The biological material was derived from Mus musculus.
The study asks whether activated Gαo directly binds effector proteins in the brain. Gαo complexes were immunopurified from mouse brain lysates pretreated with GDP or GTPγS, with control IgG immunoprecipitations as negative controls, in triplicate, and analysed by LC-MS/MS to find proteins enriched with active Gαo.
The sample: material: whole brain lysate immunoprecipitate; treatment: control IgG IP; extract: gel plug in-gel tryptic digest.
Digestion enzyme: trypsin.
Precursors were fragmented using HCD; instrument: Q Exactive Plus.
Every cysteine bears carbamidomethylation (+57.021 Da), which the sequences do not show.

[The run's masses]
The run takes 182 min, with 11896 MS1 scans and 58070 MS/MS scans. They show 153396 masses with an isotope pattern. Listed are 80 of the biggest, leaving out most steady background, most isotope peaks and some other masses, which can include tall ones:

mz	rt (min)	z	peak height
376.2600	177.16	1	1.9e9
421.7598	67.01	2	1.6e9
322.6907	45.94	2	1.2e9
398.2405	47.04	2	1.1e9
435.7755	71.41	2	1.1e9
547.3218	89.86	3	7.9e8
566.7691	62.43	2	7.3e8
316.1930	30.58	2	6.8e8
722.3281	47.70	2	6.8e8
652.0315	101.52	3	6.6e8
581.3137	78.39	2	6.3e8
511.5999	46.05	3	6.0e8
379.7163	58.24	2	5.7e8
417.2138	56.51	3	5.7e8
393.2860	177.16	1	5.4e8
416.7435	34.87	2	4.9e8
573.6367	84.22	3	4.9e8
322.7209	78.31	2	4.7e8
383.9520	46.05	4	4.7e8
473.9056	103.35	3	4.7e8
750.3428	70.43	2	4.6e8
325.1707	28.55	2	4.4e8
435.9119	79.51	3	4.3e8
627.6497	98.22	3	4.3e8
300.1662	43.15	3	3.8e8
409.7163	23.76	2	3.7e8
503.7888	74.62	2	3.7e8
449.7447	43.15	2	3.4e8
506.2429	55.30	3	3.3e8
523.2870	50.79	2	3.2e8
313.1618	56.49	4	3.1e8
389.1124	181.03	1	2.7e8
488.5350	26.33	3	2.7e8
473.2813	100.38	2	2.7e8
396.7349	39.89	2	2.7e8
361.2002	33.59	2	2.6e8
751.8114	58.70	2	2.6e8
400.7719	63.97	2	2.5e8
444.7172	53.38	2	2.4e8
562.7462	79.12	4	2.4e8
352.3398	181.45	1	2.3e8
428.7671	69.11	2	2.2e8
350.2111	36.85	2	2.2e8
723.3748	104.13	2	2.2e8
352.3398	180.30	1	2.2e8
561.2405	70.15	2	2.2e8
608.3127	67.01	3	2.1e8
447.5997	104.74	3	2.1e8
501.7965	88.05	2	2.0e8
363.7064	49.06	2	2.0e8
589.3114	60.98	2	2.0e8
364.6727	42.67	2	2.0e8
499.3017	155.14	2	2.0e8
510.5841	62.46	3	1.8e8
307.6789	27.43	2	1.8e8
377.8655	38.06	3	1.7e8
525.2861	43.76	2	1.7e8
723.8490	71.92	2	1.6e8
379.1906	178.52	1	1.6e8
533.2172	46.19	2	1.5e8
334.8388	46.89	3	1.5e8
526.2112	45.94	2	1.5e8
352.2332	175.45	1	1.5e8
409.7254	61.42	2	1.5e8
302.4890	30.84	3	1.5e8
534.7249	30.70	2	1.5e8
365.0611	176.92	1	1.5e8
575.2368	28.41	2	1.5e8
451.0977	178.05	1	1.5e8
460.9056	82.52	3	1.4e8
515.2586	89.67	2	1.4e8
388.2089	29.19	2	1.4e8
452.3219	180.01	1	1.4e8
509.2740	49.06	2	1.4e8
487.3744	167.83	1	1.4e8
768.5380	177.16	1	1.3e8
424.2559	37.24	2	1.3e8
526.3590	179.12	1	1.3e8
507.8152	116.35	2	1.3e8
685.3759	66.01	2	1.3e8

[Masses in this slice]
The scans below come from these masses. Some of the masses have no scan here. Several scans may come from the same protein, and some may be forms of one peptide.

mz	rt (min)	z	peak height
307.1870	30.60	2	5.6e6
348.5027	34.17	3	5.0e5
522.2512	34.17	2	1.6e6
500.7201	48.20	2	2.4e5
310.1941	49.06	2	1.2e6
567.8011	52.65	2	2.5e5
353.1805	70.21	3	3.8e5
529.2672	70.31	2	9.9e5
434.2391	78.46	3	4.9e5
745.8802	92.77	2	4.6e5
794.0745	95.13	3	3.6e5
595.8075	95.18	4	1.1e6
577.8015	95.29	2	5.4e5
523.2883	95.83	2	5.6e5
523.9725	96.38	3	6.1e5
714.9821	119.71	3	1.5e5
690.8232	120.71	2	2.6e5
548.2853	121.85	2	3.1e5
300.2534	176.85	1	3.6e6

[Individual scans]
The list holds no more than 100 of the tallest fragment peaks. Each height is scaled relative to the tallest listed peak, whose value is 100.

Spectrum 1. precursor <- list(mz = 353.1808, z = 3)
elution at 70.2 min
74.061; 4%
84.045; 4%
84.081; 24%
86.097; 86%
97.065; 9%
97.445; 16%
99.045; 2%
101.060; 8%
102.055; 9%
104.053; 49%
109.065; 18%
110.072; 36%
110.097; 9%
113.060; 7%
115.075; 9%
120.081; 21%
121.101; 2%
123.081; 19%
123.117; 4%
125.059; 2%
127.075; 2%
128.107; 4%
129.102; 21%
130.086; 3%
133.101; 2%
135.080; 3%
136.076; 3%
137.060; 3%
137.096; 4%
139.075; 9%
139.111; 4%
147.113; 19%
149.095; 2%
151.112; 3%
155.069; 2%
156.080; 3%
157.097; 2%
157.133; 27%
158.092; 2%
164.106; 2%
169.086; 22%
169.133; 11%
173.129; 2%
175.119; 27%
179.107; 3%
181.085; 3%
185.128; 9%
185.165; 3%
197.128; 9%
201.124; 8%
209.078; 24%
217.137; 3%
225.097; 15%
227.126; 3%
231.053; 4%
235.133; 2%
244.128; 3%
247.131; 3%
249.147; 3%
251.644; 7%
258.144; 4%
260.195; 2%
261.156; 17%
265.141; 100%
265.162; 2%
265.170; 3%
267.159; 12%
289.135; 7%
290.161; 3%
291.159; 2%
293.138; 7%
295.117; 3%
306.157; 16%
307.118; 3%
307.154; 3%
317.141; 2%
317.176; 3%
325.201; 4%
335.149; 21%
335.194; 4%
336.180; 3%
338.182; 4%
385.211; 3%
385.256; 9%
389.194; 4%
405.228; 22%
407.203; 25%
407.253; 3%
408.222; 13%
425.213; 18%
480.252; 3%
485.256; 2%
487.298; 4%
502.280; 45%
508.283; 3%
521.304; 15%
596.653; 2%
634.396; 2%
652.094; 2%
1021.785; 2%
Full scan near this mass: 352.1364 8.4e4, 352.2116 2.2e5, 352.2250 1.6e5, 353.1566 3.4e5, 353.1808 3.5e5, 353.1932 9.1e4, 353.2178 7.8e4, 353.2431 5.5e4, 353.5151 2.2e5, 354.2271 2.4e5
Fragment assignments: [(86.097, "Imm-L/I"), (104.053, "Imm-M"), (502.280, "y4"), (110.072, "Imm-H"), (175.119, "y1"), (407.203, "b4-H2O"), (405.228, "y3"), (425.213, "b4"), (306.157, "y2"), (225.097, "b2"), (408.222, "y7-H2O(2+)"), (251.644, "y4(2+)"), (289.135, "y2-NH3"), (338.182, "b3"), (485.256, "y4-NH3"), (158.092, "y1-NH3")]
ID: HSISMPVMR (99%)
From: Tumor protein D54 (Tpd52l2, Q9CYZ2)

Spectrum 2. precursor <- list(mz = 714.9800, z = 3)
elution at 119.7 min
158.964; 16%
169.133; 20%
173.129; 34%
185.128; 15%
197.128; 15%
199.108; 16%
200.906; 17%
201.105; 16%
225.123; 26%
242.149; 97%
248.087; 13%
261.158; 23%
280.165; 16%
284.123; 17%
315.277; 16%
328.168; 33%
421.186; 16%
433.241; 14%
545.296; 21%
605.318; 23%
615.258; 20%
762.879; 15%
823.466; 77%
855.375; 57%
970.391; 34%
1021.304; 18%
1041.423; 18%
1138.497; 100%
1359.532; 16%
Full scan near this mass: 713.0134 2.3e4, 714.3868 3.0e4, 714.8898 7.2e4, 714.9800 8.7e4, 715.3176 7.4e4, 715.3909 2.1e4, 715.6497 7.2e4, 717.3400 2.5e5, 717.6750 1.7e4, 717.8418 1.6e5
Fragment assignments: [(1138.497, "y10"), (242.149, "b2"), (855.375, "y7"), (970.391, "y8"), (328.168, "int MPV"), (225.123, "b2-NH3"), (169.133, "int PV-CO"), (1041.423, "y9"), (284.123, "int PAD"), (199.108, "int TP"), (197.128, "int PV"), (433.241, "y4")]
ID: LQMPVMGM[Oxidation]TPADDFCQGTK (35%); or LQMPVM[Oxidation]GMTPADDFCQGTK (35%); or LQM[Oxidation]PVMGMTPADDFCQGTK (20%)
From: Dihydropyrimidinase-related protein 4 (Dpysl4, O35098)

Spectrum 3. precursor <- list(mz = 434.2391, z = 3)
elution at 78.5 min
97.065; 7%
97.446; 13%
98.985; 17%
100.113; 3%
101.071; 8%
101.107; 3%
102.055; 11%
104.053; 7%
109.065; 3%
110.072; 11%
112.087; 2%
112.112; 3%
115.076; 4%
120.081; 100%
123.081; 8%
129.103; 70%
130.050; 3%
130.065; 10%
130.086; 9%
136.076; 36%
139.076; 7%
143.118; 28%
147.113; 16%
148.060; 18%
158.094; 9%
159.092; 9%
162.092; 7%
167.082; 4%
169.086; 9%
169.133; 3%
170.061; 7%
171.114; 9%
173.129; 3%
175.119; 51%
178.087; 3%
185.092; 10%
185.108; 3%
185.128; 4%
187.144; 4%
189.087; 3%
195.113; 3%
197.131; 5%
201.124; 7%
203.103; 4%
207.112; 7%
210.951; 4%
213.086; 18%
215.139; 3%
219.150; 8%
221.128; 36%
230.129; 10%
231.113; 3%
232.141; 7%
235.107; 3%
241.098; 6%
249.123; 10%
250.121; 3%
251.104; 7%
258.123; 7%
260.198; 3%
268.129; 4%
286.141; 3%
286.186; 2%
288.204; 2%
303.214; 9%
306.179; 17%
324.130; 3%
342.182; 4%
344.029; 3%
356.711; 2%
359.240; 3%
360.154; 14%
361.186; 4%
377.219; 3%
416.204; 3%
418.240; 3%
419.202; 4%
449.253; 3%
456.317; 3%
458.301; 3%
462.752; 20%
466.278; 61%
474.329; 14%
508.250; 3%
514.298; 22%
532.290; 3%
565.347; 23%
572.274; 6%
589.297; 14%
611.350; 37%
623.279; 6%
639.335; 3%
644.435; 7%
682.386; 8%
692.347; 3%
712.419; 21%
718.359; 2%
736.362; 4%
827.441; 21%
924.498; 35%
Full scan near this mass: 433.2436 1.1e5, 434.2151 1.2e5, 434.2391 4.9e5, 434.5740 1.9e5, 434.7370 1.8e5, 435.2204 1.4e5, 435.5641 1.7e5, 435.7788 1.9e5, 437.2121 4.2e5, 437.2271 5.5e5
Fragment assignments: [(120.081, "Imm-F"), (466.278, "y3"), (175.119, "y1"), (136.076, "Imm-Y"), (924.498, "y7"), (565.347, "y4"), (712.419, "y5"), (827.441, "y6"), (462.752, "y7(2+)"), (360.154, "int FPD"), (589.297, "b5"), (158.094, "y1-NH3"), (303.214, "y2"), (572.274, "b5-NH3"), (736.362, "b6"), (377.219, "b3"), (101.107, "a1"), (449.253, "y3-NH3"), (286.186, "y2-NH3"), (356.711, "y5(2+)"), (112.087, "Imm-R-NH3"), (718.359, "b6-H2O")]
ID: KTFPDFVYKR (99%)
From: Dihydropyrimidinase-related protein 4 (Dpysl4, O35098)

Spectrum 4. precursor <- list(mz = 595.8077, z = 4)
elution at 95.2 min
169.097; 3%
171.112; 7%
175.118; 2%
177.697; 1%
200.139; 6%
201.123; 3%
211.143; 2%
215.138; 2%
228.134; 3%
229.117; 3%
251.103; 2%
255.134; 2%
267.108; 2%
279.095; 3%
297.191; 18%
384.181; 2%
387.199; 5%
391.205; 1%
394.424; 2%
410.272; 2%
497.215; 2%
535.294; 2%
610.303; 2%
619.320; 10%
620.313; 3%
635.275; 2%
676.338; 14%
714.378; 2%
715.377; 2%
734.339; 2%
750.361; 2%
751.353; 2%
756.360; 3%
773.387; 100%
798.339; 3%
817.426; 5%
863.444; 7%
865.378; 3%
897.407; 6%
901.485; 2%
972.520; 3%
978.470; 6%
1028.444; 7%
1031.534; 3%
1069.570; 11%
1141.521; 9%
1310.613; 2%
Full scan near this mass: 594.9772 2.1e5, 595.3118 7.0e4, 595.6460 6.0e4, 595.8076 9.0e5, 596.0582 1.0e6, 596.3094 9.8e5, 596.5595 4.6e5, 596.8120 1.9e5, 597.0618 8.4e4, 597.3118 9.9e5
Fragment assignments: [(773.387, "y8"), (297.191, "int PAK"), (676.338, "y7"), (1069.570, "y11"), (619.320, "y6"), (171.112, "b2"), (200.139, "int AK"), (387.199, "y8(2+)"), (169.097, "int PA"), (972.520, "y10"), (201.123, "int EV-CO"), (229.117, "int EV"), (756.360, "y8-NH3"), (279.095, "int YD"), (175.118, "y1"), (535.294, "y11(2+)"), (211.143, "int LP"), (497.215, "int HEVM"), (901.485, "y9"), (267.108, "int HE"), (251.103, "int YD-CO"), (391.205, "int GPVH")]
ID: GLYDGPVHEVMLPAKPGSGTQAR (90%)
From: Dihydropyrimidinase-related protein 4 (Dpysl4, O35098)

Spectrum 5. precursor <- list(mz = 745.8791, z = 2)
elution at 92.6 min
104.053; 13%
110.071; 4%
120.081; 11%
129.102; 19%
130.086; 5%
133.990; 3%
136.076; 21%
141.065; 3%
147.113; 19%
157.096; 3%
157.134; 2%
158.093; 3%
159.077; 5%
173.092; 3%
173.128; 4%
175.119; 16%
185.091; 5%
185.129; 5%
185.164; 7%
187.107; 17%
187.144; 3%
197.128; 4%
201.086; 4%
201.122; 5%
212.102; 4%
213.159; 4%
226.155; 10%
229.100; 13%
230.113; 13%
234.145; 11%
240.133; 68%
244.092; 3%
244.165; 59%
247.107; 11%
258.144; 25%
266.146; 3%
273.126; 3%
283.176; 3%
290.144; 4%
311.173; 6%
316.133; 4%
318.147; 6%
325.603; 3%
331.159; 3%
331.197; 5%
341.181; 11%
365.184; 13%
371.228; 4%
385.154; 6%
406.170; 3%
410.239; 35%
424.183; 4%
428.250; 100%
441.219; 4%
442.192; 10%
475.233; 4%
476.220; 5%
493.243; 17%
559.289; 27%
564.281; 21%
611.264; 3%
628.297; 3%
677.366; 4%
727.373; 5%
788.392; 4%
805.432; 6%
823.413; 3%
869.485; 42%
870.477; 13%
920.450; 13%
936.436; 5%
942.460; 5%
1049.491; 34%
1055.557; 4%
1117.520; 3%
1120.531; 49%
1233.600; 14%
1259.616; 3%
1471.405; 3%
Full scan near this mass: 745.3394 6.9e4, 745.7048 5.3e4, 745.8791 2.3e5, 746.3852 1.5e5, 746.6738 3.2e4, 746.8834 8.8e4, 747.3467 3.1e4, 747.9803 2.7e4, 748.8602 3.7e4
Fragment assignments: [(240.133, "b3-H2O"), (1120.531, "y10"), (1049.491, "y9"), (258.144, "b3"), (564.281, "y5"), (147.113, "y1"), (129.102, "y1-H2O"), (493.243, "y4"), (920.450, "y8"), (104.053, "Imm-M"), (365.184, "y3"), (234.145, "y2"), (130.086, "y1-NH3"), (476.220, "y4-NH3"), (159.077, "b2"), (677.366, "y6"), (788.392, "y7-NH3"), (371.228, "b4"), (475.233, "y4-H2O"), (141.065, "b2-H2O")]
ID: GTVLAEDQLAQMSK (99%)
From: Vacuolar-sorting protein SNF8 (Snf8, Q9CZ28)

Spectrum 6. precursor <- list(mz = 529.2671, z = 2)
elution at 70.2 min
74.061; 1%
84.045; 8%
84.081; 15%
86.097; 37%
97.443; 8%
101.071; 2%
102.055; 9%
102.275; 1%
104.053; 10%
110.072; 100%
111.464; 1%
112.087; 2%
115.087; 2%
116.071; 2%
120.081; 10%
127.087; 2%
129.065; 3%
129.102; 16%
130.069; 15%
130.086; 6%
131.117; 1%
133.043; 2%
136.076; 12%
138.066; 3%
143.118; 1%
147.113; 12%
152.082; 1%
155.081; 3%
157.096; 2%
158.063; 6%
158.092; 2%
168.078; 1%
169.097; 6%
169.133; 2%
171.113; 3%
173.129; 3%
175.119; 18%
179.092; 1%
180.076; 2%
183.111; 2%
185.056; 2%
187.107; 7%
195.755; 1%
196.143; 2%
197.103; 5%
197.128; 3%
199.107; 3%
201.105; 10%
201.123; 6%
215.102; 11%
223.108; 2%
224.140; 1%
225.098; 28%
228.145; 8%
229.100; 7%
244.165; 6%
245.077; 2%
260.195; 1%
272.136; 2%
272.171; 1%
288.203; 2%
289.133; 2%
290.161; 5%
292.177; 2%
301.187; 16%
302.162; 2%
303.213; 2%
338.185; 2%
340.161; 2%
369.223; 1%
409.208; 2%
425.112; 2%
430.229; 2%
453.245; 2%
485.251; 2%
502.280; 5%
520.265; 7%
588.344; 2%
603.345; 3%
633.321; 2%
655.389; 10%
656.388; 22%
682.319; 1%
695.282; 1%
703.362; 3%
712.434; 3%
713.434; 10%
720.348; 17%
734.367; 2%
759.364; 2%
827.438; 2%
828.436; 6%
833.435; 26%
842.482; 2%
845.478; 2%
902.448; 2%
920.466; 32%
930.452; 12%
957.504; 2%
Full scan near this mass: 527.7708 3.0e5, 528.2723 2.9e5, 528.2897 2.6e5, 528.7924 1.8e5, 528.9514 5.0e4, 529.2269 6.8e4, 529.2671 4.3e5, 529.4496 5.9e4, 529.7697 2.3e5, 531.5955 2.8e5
The same neutral mass as scan 1, in a different charge state and at about the same time. Shared peaks include that scan's b2, b3, y1 and y4.
Fragment assignments: [(110.072, "Imm-H"), (86.097, "Imm-L/I"), (920.466, "y8"), (225.098, "b2"), (833.435, "y7"), (175.119, "y1"), (720.348, "y6"), (201.105, "int MP-CO"), (104.053, "Imm-M"), (229.100, "int MP"), (520.265, "p-H2O(2+)"), (201.123, "int SI"), (197.103, "a2"), (502.280, "y4"), (173.129, "int SI-CO"), (197.128, "int PV"), (485.251, "y4-NH3"), (633.321, "y5"), (169.133, "int PV-CO"), (183.111, "int SI-H2O"), (112.087, "Imm-R-NH3"), (338.185, "b3"), (289.133, "y2-NH3"), (158.092, "y1-NH3"), (902.448, "y8-H2O"), (734.367, "b7-H2O")]
ID: HSISMPVMR (99%)
From: Tumor protein D54 (Tpd52l2, Q9CYZ2)

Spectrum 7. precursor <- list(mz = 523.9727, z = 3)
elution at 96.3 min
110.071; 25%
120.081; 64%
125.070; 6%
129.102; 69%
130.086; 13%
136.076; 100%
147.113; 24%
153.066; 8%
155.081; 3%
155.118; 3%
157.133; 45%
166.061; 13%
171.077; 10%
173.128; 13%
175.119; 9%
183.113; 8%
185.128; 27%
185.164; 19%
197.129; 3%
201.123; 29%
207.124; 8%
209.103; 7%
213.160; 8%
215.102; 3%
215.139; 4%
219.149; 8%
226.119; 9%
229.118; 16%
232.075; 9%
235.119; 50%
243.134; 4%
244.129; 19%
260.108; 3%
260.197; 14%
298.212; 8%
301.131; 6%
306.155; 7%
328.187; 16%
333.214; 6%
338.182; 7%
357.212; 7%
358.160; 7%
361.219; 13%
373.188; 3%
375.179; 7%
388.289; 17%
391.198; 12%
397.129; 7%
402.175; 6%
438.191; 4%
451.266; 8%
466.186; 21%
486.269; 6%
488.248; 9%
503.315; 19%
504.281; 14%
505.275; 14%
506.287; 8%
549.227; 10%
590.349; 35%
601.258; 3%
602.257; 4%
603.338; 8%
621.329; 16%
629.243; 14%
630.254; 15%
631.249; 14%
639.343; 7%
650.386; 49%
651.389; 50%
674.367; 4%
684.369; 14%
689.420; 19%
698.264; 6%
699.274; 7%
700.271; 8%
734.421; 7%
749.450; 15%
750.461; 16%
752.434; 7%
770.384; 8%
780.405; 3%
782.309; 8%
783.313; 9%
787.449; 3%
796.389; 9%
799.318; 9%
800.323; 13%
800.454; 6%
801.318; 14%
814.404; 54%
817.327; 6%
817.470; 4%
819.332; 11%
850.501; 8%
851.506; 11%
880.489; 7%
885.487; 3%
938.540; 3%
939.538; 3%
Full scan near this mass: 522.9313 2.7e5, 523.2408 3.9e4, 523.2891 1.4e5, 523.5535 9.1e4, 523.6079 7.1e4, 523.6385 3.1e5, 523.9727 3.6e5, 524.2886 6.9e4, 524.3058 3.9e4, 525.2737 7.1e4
Fragment assignments: nothing assigned
ID: no reliable match

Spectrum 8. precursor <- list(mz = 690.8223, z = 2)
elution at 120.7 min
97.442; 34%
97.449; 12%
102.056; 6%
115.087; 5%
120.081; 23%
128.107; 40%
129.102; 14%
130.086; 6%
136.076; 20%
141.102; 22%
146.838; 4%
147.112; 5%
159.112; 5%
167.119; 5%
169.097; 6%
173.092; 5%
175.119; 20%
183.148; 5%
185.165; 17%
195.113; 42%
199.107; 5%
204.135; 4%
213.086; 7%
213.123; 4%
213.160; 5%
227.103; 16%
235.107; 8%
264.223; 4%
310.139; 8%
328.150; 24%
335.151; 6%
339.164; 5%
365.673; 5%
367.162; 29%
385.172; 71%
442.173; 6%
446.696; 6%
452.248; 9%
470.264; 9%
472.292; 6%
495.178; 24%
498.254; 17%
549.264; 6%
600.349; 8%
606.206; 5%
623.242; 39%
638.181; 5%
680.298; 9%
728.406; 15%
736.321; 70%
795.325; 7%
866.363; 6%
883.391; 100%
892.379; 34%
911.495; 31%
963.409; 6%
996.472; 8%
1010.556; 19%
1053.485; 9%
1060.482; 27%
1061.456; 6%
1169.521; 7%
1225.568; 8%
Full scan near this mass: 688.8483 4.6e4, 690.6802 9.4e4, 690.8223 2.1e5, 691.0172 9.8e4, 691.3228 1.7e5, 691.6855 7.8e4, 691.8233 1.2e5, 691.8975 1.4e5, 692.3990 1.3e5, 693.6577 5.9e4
Fragment assignments: [(883.391, "y6"), (385.172, "b4"), (736.321, "y5"), (195.113, "b2-H2O"), (128.107, "a1"), (623.242, "y4"), (367.162, "b4-H2O"), (328.150, "b3"), (495.178, "y3"), (120.081, "Imm-F"), (175.119, "y1"), (498.254, "b5"), (470.264, "a5"), (1053.485, "y8"), (310.139, "b3-H2O"), (996.472, "y7"), (866.363, "y6-NH3"), (335.151, "y2"), (606.206, "y4-NH3"), (213.123, "b2")]
ID: [Acetyl]-LGDGLFLQCCR (90%)
From: Isocitrate dehydrogenase [NAD] subunit gamma 1, mitochondrial (Idh3g, P70404)

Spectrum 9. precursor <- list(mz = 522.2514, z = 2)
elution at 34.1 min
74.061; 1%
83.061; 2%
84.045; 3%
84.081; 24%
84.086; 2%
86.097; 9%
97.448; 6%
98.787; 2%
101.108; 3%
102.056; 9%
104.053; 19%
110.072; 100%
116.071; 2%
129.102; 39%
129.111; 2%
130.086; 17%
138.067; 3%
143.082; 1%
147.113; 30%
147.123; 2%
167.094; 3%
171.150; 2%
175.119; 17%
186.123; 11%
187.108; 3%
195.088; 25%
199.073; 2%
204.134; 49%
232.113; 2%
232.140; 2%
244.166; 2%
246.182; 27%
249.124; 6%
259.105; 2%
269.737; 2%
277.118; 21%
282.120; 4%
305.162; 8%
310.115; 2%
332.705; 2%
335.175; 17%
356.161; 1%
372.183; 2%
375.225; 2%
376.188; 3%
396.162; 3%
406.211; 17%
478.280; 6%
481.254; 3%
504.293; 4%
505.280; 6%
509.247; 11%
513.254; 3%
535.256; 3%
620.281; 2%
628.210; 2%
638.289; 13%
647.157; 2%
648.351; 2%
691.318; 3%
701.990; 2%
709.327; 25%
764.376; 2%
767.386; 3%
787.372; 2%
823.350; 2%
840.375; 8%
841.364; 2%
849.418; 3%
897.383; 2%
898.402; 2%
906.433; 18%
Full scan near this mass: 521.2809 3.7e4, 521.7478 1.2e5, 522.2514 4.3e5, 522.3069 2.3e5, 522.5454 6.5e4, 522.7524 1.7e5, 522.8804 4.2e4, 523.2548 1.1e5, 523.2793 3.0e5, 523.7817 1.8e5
Fragment assignments: [(110.072, "Imm-H"), (204.134, "y2"), (129.102, "y1-H2O"), (147.113, "y1"), (195.088, "b2"), (709.327, "b7"), (84.081, "Imm-K-NH3"), (104.053, "Imm-M"), (906.433, "y9"), (130.086, "y1-NH3"), (406.211, "y4"), (335.175, "y3"), (638.289, "b6"), (509.247, "b5"), (186.123, "y2-H2O"), (102.056, "Imm-E"), (86.097, "Imm-L/I"), (840.375, "b8"), (282.120, "b3"), (84.045, "Imm-E-H2O"), (849.418, "y8"), (167.094, "a2"), (691.318, "b7-H2O"), (481.254, "a5"), (101.108, "Imm-K"), (535.256, "y5"), (187.108, "y2-NH3"), (396.162, "b4"), (620.281, "b6-H2O"), (897.383, "b9"), (259.105, "int GSN")]
ID: HGSNLEAMGK (99%)
From: Acetyl-CoA acetyltransferase, cytosolic (Acat2, Q8CAY6)

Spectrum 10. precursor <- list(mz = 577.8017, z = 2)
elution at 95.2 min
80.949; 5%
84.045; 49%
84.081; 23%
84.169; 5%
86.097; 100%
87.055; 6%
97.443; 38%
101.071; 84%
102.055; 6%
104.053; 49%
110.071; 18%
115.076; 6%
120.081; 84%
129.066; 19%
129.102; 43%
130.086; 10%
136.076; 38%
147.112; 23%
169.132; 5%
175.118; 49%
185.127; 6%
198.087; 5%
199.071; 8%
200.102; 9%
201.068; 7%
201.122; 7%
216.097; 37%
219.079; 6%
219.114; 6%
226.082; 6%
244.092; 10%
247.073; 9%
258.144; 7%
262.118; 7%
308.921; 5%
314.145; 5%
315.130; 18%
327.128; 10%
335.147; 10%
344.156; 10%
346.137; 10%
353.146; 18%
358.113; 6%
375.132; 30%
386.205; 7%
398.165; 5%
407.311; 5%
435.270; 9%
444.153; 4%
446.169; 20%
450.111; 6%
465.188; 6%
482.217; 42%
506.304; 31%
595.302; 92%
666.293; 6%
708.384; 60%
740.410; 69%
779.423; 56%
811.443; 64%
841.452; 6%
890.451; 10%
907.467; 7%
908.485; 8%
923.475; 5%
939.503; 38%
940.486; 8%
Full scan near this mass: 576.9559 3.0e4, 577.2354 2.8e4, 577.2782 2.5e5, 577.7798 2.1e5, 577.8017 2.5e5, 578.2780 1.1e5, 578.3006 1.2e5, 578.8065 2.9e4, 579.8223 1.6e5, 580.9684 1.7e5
Fragment assignments: [(86.097, "Imm-L/I"), (101.071, "Imm-Q"), (120.081, "Imm-F"), (740.410, "y6"), (811.443, "y7"), (175.118, "y1"), (84.045, "Imm-Q-NH3"), (939.503, "y8"), (136.076, "Imm-Y"), (216.097, "b2"), (506.304, "y4"), (327.128, "b3-NH3"), (344.156, "b3"), (435.270, "y3"), (199.071, "b2-NH3"), (87.055, "Imm-N"), (398.165, "b4-NH3"), (198.087, "b2-H2O"), (314.145, "int NQA")]
ID: TNQAYAAFLR (99%)
From: Membrane-associated phosphatidylinositol transfer protein 1 (Pitpnm1, O35954)

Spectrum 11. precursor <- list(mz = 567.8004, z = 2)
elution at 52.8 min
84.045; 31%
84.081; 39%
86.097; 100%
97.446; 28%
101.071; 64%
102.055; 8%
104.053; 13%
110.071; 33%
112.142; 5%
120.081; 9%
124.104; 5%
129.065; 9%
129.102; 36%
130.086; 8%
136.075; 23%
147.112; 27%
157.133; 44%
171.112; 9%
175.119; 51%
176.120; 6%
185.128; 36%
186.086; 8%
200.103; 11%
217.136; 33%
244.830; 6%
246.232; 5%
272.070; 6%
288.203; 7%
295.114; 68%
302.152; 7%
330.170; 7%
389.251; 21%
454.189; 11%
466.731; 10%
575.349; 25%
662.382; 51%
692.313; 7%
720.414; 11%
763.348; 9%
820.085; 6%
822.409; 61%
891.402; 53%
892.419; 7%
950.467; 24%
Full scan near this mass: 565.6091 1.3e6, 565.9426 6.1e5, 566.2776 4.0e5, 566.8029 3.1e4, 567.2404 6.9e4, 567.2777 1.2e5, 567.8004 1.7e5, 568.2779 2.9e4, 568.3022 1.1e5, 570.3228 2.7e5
Fragment assignments: [(86.097, "Imm-L/I"), (101.071, "Imm-Q"), (822.409, "y7"), (175.119, "y1"), (662.382, "y6"), (157.133, "a2"), (185.128, "b2"), (84.045, "Imm-Q-NH3"), (575.349, "y5"), (950.467, "y8"), (389.251, "y3"), (200.103, "int AQ"), (466.731, "y8-H2O(2+)"), (288.203, "y2"), (176.120, "y1+i")]
ID: LAQCSSVTIR (99%)
From: Diacylglycerol kinase gamma (Dgkg, Q91WG7)

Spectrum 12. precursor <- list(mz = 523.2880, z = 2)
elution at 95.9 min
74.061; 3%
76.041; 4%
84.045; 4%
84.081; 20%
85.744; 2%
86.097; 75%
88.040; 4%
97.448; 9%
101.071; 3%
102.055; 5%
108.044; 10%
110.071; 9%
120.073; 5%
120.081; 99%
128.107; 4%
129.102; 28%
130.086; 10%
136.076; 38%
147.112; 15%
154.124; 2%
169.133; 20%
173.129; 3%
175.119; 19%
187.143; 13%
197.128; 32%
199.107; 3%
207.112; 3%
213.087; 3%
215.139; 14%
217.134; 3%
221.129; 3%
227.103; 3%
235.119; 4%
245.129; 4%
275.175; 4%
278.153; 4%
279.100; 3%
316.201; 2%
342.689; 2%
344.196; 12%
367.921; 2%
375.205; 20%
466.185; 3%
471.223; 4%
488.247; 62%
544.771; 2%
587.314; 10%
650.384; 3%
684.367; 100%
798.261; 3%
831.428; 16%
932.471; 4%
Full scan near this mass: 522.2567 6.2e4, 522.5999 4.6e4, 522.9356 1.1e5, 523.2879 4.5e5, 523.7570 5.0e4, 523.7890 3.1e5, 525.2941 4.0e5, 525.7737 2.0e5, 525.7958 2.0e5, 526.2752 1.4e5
Fragment assignments: [(684.367, "y6"), (120.081, "Imm-F"), (86.097, "Imm-L/I"), (488.247, "y4"), (197.128, "b2-H2O"), (175.119, "y1"), (831.428, "y7"), (215.139, "b2"), (187.143, "a2"), (344.196, "b3-H2O"), (587.314, "y5"), (102.055, "Imm-E"), (84.045, "Imm-E-H2O"), (245.129, "int FP"), (471.223, "y4-NH3"), (217.134, "int FP-CO"), (74.061, "Imm-T"), (342.689, "y6(2+)")]
ID: LTFPVPSER (99%)
From: Membrane-associated phosphatidylinositol transfer protein 1 (Pitpnm1, O35954)

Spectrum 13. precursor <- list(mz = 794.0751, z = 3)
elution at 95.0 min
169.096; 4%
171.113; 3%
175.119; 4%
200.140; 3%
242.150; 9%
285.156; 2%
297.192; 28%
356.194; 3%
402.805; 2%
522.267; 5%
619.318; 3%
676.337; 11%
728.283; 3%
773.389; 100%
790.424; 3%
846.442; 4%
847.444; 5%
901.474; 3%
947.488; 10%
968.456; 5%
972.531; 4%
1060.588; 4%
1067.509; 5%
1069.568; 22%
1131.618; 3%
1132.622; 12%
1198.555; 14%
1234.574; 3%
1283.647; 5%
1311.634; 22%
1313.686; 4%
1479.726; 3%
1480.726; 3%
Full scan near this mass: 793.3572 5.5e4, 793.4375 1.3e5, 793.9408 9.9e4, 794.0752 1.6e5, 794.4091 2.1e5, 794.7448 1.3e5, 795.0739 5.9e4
The same neutral mass as scan 4, at another charge and at about the same time. The peaks in common include that scan's b2, y1, y6, y7, y8, y9, y10 and y11.
Fragment assignments: [(773.389, "y8"), (297.192, "int PAK"), (1311.634, "b12"), (1069.568, "y11"), (1198.555, "b11"), (676.337, "y7"), (968.456, "b9"), (1067.509, "b10"), (1283.647, "a12"), (1313.686, "y13"), (169.096, "int PA"), (972.531, "y10"), (175.119, "y1"), (1480.726, "b14+i"), (171.113, "b2"), (619.318, "y6"), (200.140, "int AK"), (901.474, "y9"), (1479.726, "b14")]
ID: GLYDGPVHEVMLPAKPGSGTQAR (99%)
From: Dihydropyrimidinase-related protein 4 (Dpysl4, O35098)

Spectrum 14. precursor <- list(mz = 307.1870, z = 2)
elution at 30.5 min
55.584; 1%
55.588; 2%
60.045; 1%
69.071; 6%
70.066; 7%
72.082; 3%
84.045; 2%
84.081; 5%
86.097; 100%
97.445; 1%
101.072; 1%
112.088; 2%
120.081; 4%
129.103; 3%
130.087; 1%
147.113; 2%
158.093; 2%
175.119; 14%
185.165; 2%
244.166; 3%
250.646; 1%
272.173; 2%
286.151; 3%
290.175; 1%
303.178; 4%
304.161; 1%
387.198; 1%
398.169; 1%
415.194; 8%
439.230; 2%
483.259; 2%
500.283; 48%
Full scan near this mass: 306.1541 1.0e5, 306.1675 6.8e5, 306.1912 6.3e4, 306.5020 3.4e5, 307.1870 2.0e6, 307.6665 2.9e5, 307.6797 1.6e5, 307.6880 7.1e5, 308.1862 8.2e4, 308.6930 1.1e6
Fragment assignments: nothing assigned
ID: no peptide assigned

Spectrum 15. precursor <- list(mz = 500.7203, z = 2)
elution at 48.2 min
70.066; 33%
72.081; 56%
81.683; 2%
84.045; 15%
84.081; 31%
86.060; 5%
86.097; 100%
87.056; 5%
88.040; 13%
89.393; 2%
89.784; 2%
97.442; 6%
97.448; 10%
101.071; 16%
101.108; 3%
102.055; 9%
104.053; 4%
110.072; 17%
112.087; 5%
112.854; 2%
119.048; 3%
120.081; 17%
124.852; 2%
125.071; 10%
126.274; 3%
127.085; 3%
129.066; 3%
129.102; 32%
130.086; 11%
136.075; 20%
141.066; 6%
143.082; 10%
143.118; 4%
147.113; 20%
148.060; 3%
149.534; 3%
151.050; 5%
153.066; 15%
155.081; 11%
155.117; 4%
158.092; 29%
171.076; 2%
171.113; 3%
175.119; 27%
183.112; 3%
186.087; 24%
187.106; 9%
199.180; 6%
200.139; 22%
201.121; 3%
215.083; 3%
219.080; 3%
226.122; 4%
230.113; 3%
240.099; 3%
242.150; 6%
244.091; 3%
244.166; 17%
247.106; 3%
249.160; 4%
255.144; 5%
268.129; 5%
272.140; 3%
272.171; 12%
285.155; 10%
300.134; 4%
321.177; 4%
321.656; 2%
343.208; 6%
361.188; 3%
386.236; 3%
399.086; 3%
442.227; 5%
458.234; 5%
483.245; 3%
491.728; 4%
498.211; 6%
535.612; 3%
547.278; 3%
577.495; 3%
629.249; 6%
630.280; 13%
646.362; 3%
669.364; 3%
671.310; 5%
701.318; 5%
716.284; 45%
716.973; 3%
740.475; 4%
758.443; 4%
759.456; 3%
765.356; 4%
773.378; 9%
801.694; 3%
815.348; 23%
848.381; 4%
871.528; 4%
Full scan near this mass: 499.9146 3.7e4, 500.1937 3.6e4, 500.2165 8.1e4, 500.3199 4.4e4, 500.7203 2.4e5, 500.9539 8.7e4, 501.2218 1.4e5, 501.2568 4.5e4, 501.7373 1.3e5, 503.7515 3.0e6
Fragment assignments: [(72.081, "Imm-V"), (716.284, "y5"), (158.092, "a2"), (175.119, "y1"), (186.087, "b2"), (815.348, "y6"), (136.075, "Imm-Y"), (285.155, "b3"), (498.211, "y3"), (629.249, "y4"), (112.087, "Imm-R-NH3"), (87.056, "a1"), (268.129, "b3-NH3"), (104.053, "Imm-M")]
ID: NAVSMYCR (98%)
From: Protein FAM91A1 (Fam91a1, Q3UVG3)

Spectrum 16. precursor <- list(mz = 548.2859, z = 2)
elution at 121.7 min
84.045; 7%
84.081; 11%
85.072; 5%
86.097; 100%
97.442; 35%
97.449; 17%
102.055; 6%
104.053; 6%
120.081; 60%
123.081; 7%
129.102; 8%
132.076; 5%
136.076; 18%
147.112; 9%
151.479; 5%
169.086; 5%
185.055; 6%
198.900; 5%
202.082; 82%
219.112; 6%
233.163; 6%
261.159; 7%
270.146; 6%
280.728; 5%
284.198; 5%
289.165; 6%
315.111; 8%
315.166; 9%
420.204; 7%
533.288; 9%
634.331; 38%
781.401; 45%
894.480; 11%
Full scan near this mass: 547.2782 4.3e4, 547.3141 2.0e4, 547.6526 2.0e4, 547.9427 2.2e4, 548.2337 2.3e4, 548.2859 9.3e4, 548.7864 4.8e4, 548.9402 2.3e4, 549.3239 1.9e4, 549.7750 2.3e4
Fragment assignments: [(86.097, "Imm-L/I"), (202.082, "b2"), (120.081, "Imm-F"), (781.401, "y6"), (634.331, "y5"), (894.480, "y7"), (315.166, "b3"), (533.288, "y4"), (261.159, "int IF"), (420.204, "y3"), (104.053, "Imm-M"), (289.165, "y2"), (233.163, "int IF-CO"), (185.055, "b2-NH3")]
ID: SNIFTLMNR (99%)
From: ArfGAP with GTPase domain, ankyrin repeat and PH domain 3 (Agap3, A0A1D5RMG4)

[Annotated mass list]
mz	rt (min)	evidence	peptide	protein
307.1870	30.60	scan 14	unlabelled	-
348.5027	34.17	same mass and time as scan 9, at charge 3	HGSNLEAMGK	Acat2
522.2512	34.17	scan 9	HGSNLEAMGK	Acat2
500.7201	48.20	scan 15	NAVSMYCR	Fam91a1
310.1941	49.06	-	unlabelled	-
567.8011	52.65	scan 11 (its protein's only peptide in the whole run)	LAQCSSVTIR	Dgkg (rests on one peptide)
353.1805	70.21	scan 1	HSISMPVMR	Tpd52l2
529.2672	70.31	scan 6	HSISMPVMR	Tpd52l2
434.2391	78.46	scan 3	KTFPDFVYKR	Dpysl4
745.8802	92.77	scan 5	GTVLAEDQLAQMSK	Snf8
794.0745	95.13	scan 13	GLYDGPVHEVMLPAKPGSGTQAR	Dpysl4
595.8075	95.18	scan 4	GLYDGPVHEVMLPAKPGSGTQAR	Dpysl4
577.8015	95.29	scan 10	TNQAYAAFLR	Pitpnm1
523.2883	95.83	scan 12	LTFPVPSER	Pitpnm1
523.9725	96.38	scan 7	unlabelled	-
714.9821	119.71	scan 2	LQMPVMGM[Oxidation]TPADDFCQGTK (site uncertain)	Dpysl4
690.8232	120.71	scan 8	[Acetyl]-LGDGLFLQCCR	Idh3g
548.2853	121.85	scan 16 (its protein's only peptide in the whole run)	SNIFTLMNR	Agap3 (rests on one peptide)
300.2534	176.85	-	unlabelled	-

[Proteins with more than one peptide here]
- Scans 2, 3, 4 and 13: 3 peptides of Dihydropyrimidinase-related protein 4 (Dpysl4, O35098). These scans cover residues 76-94, 472-481 and 497-519 of its 572 residues.
- Scans 10 and 12: 2 peptides of Membrane-associated phosphatidylinositol transfer protein 1 (Pitpnm1, O35954). These scans cover residues 539-548 and 980-988 of its 1243 residues.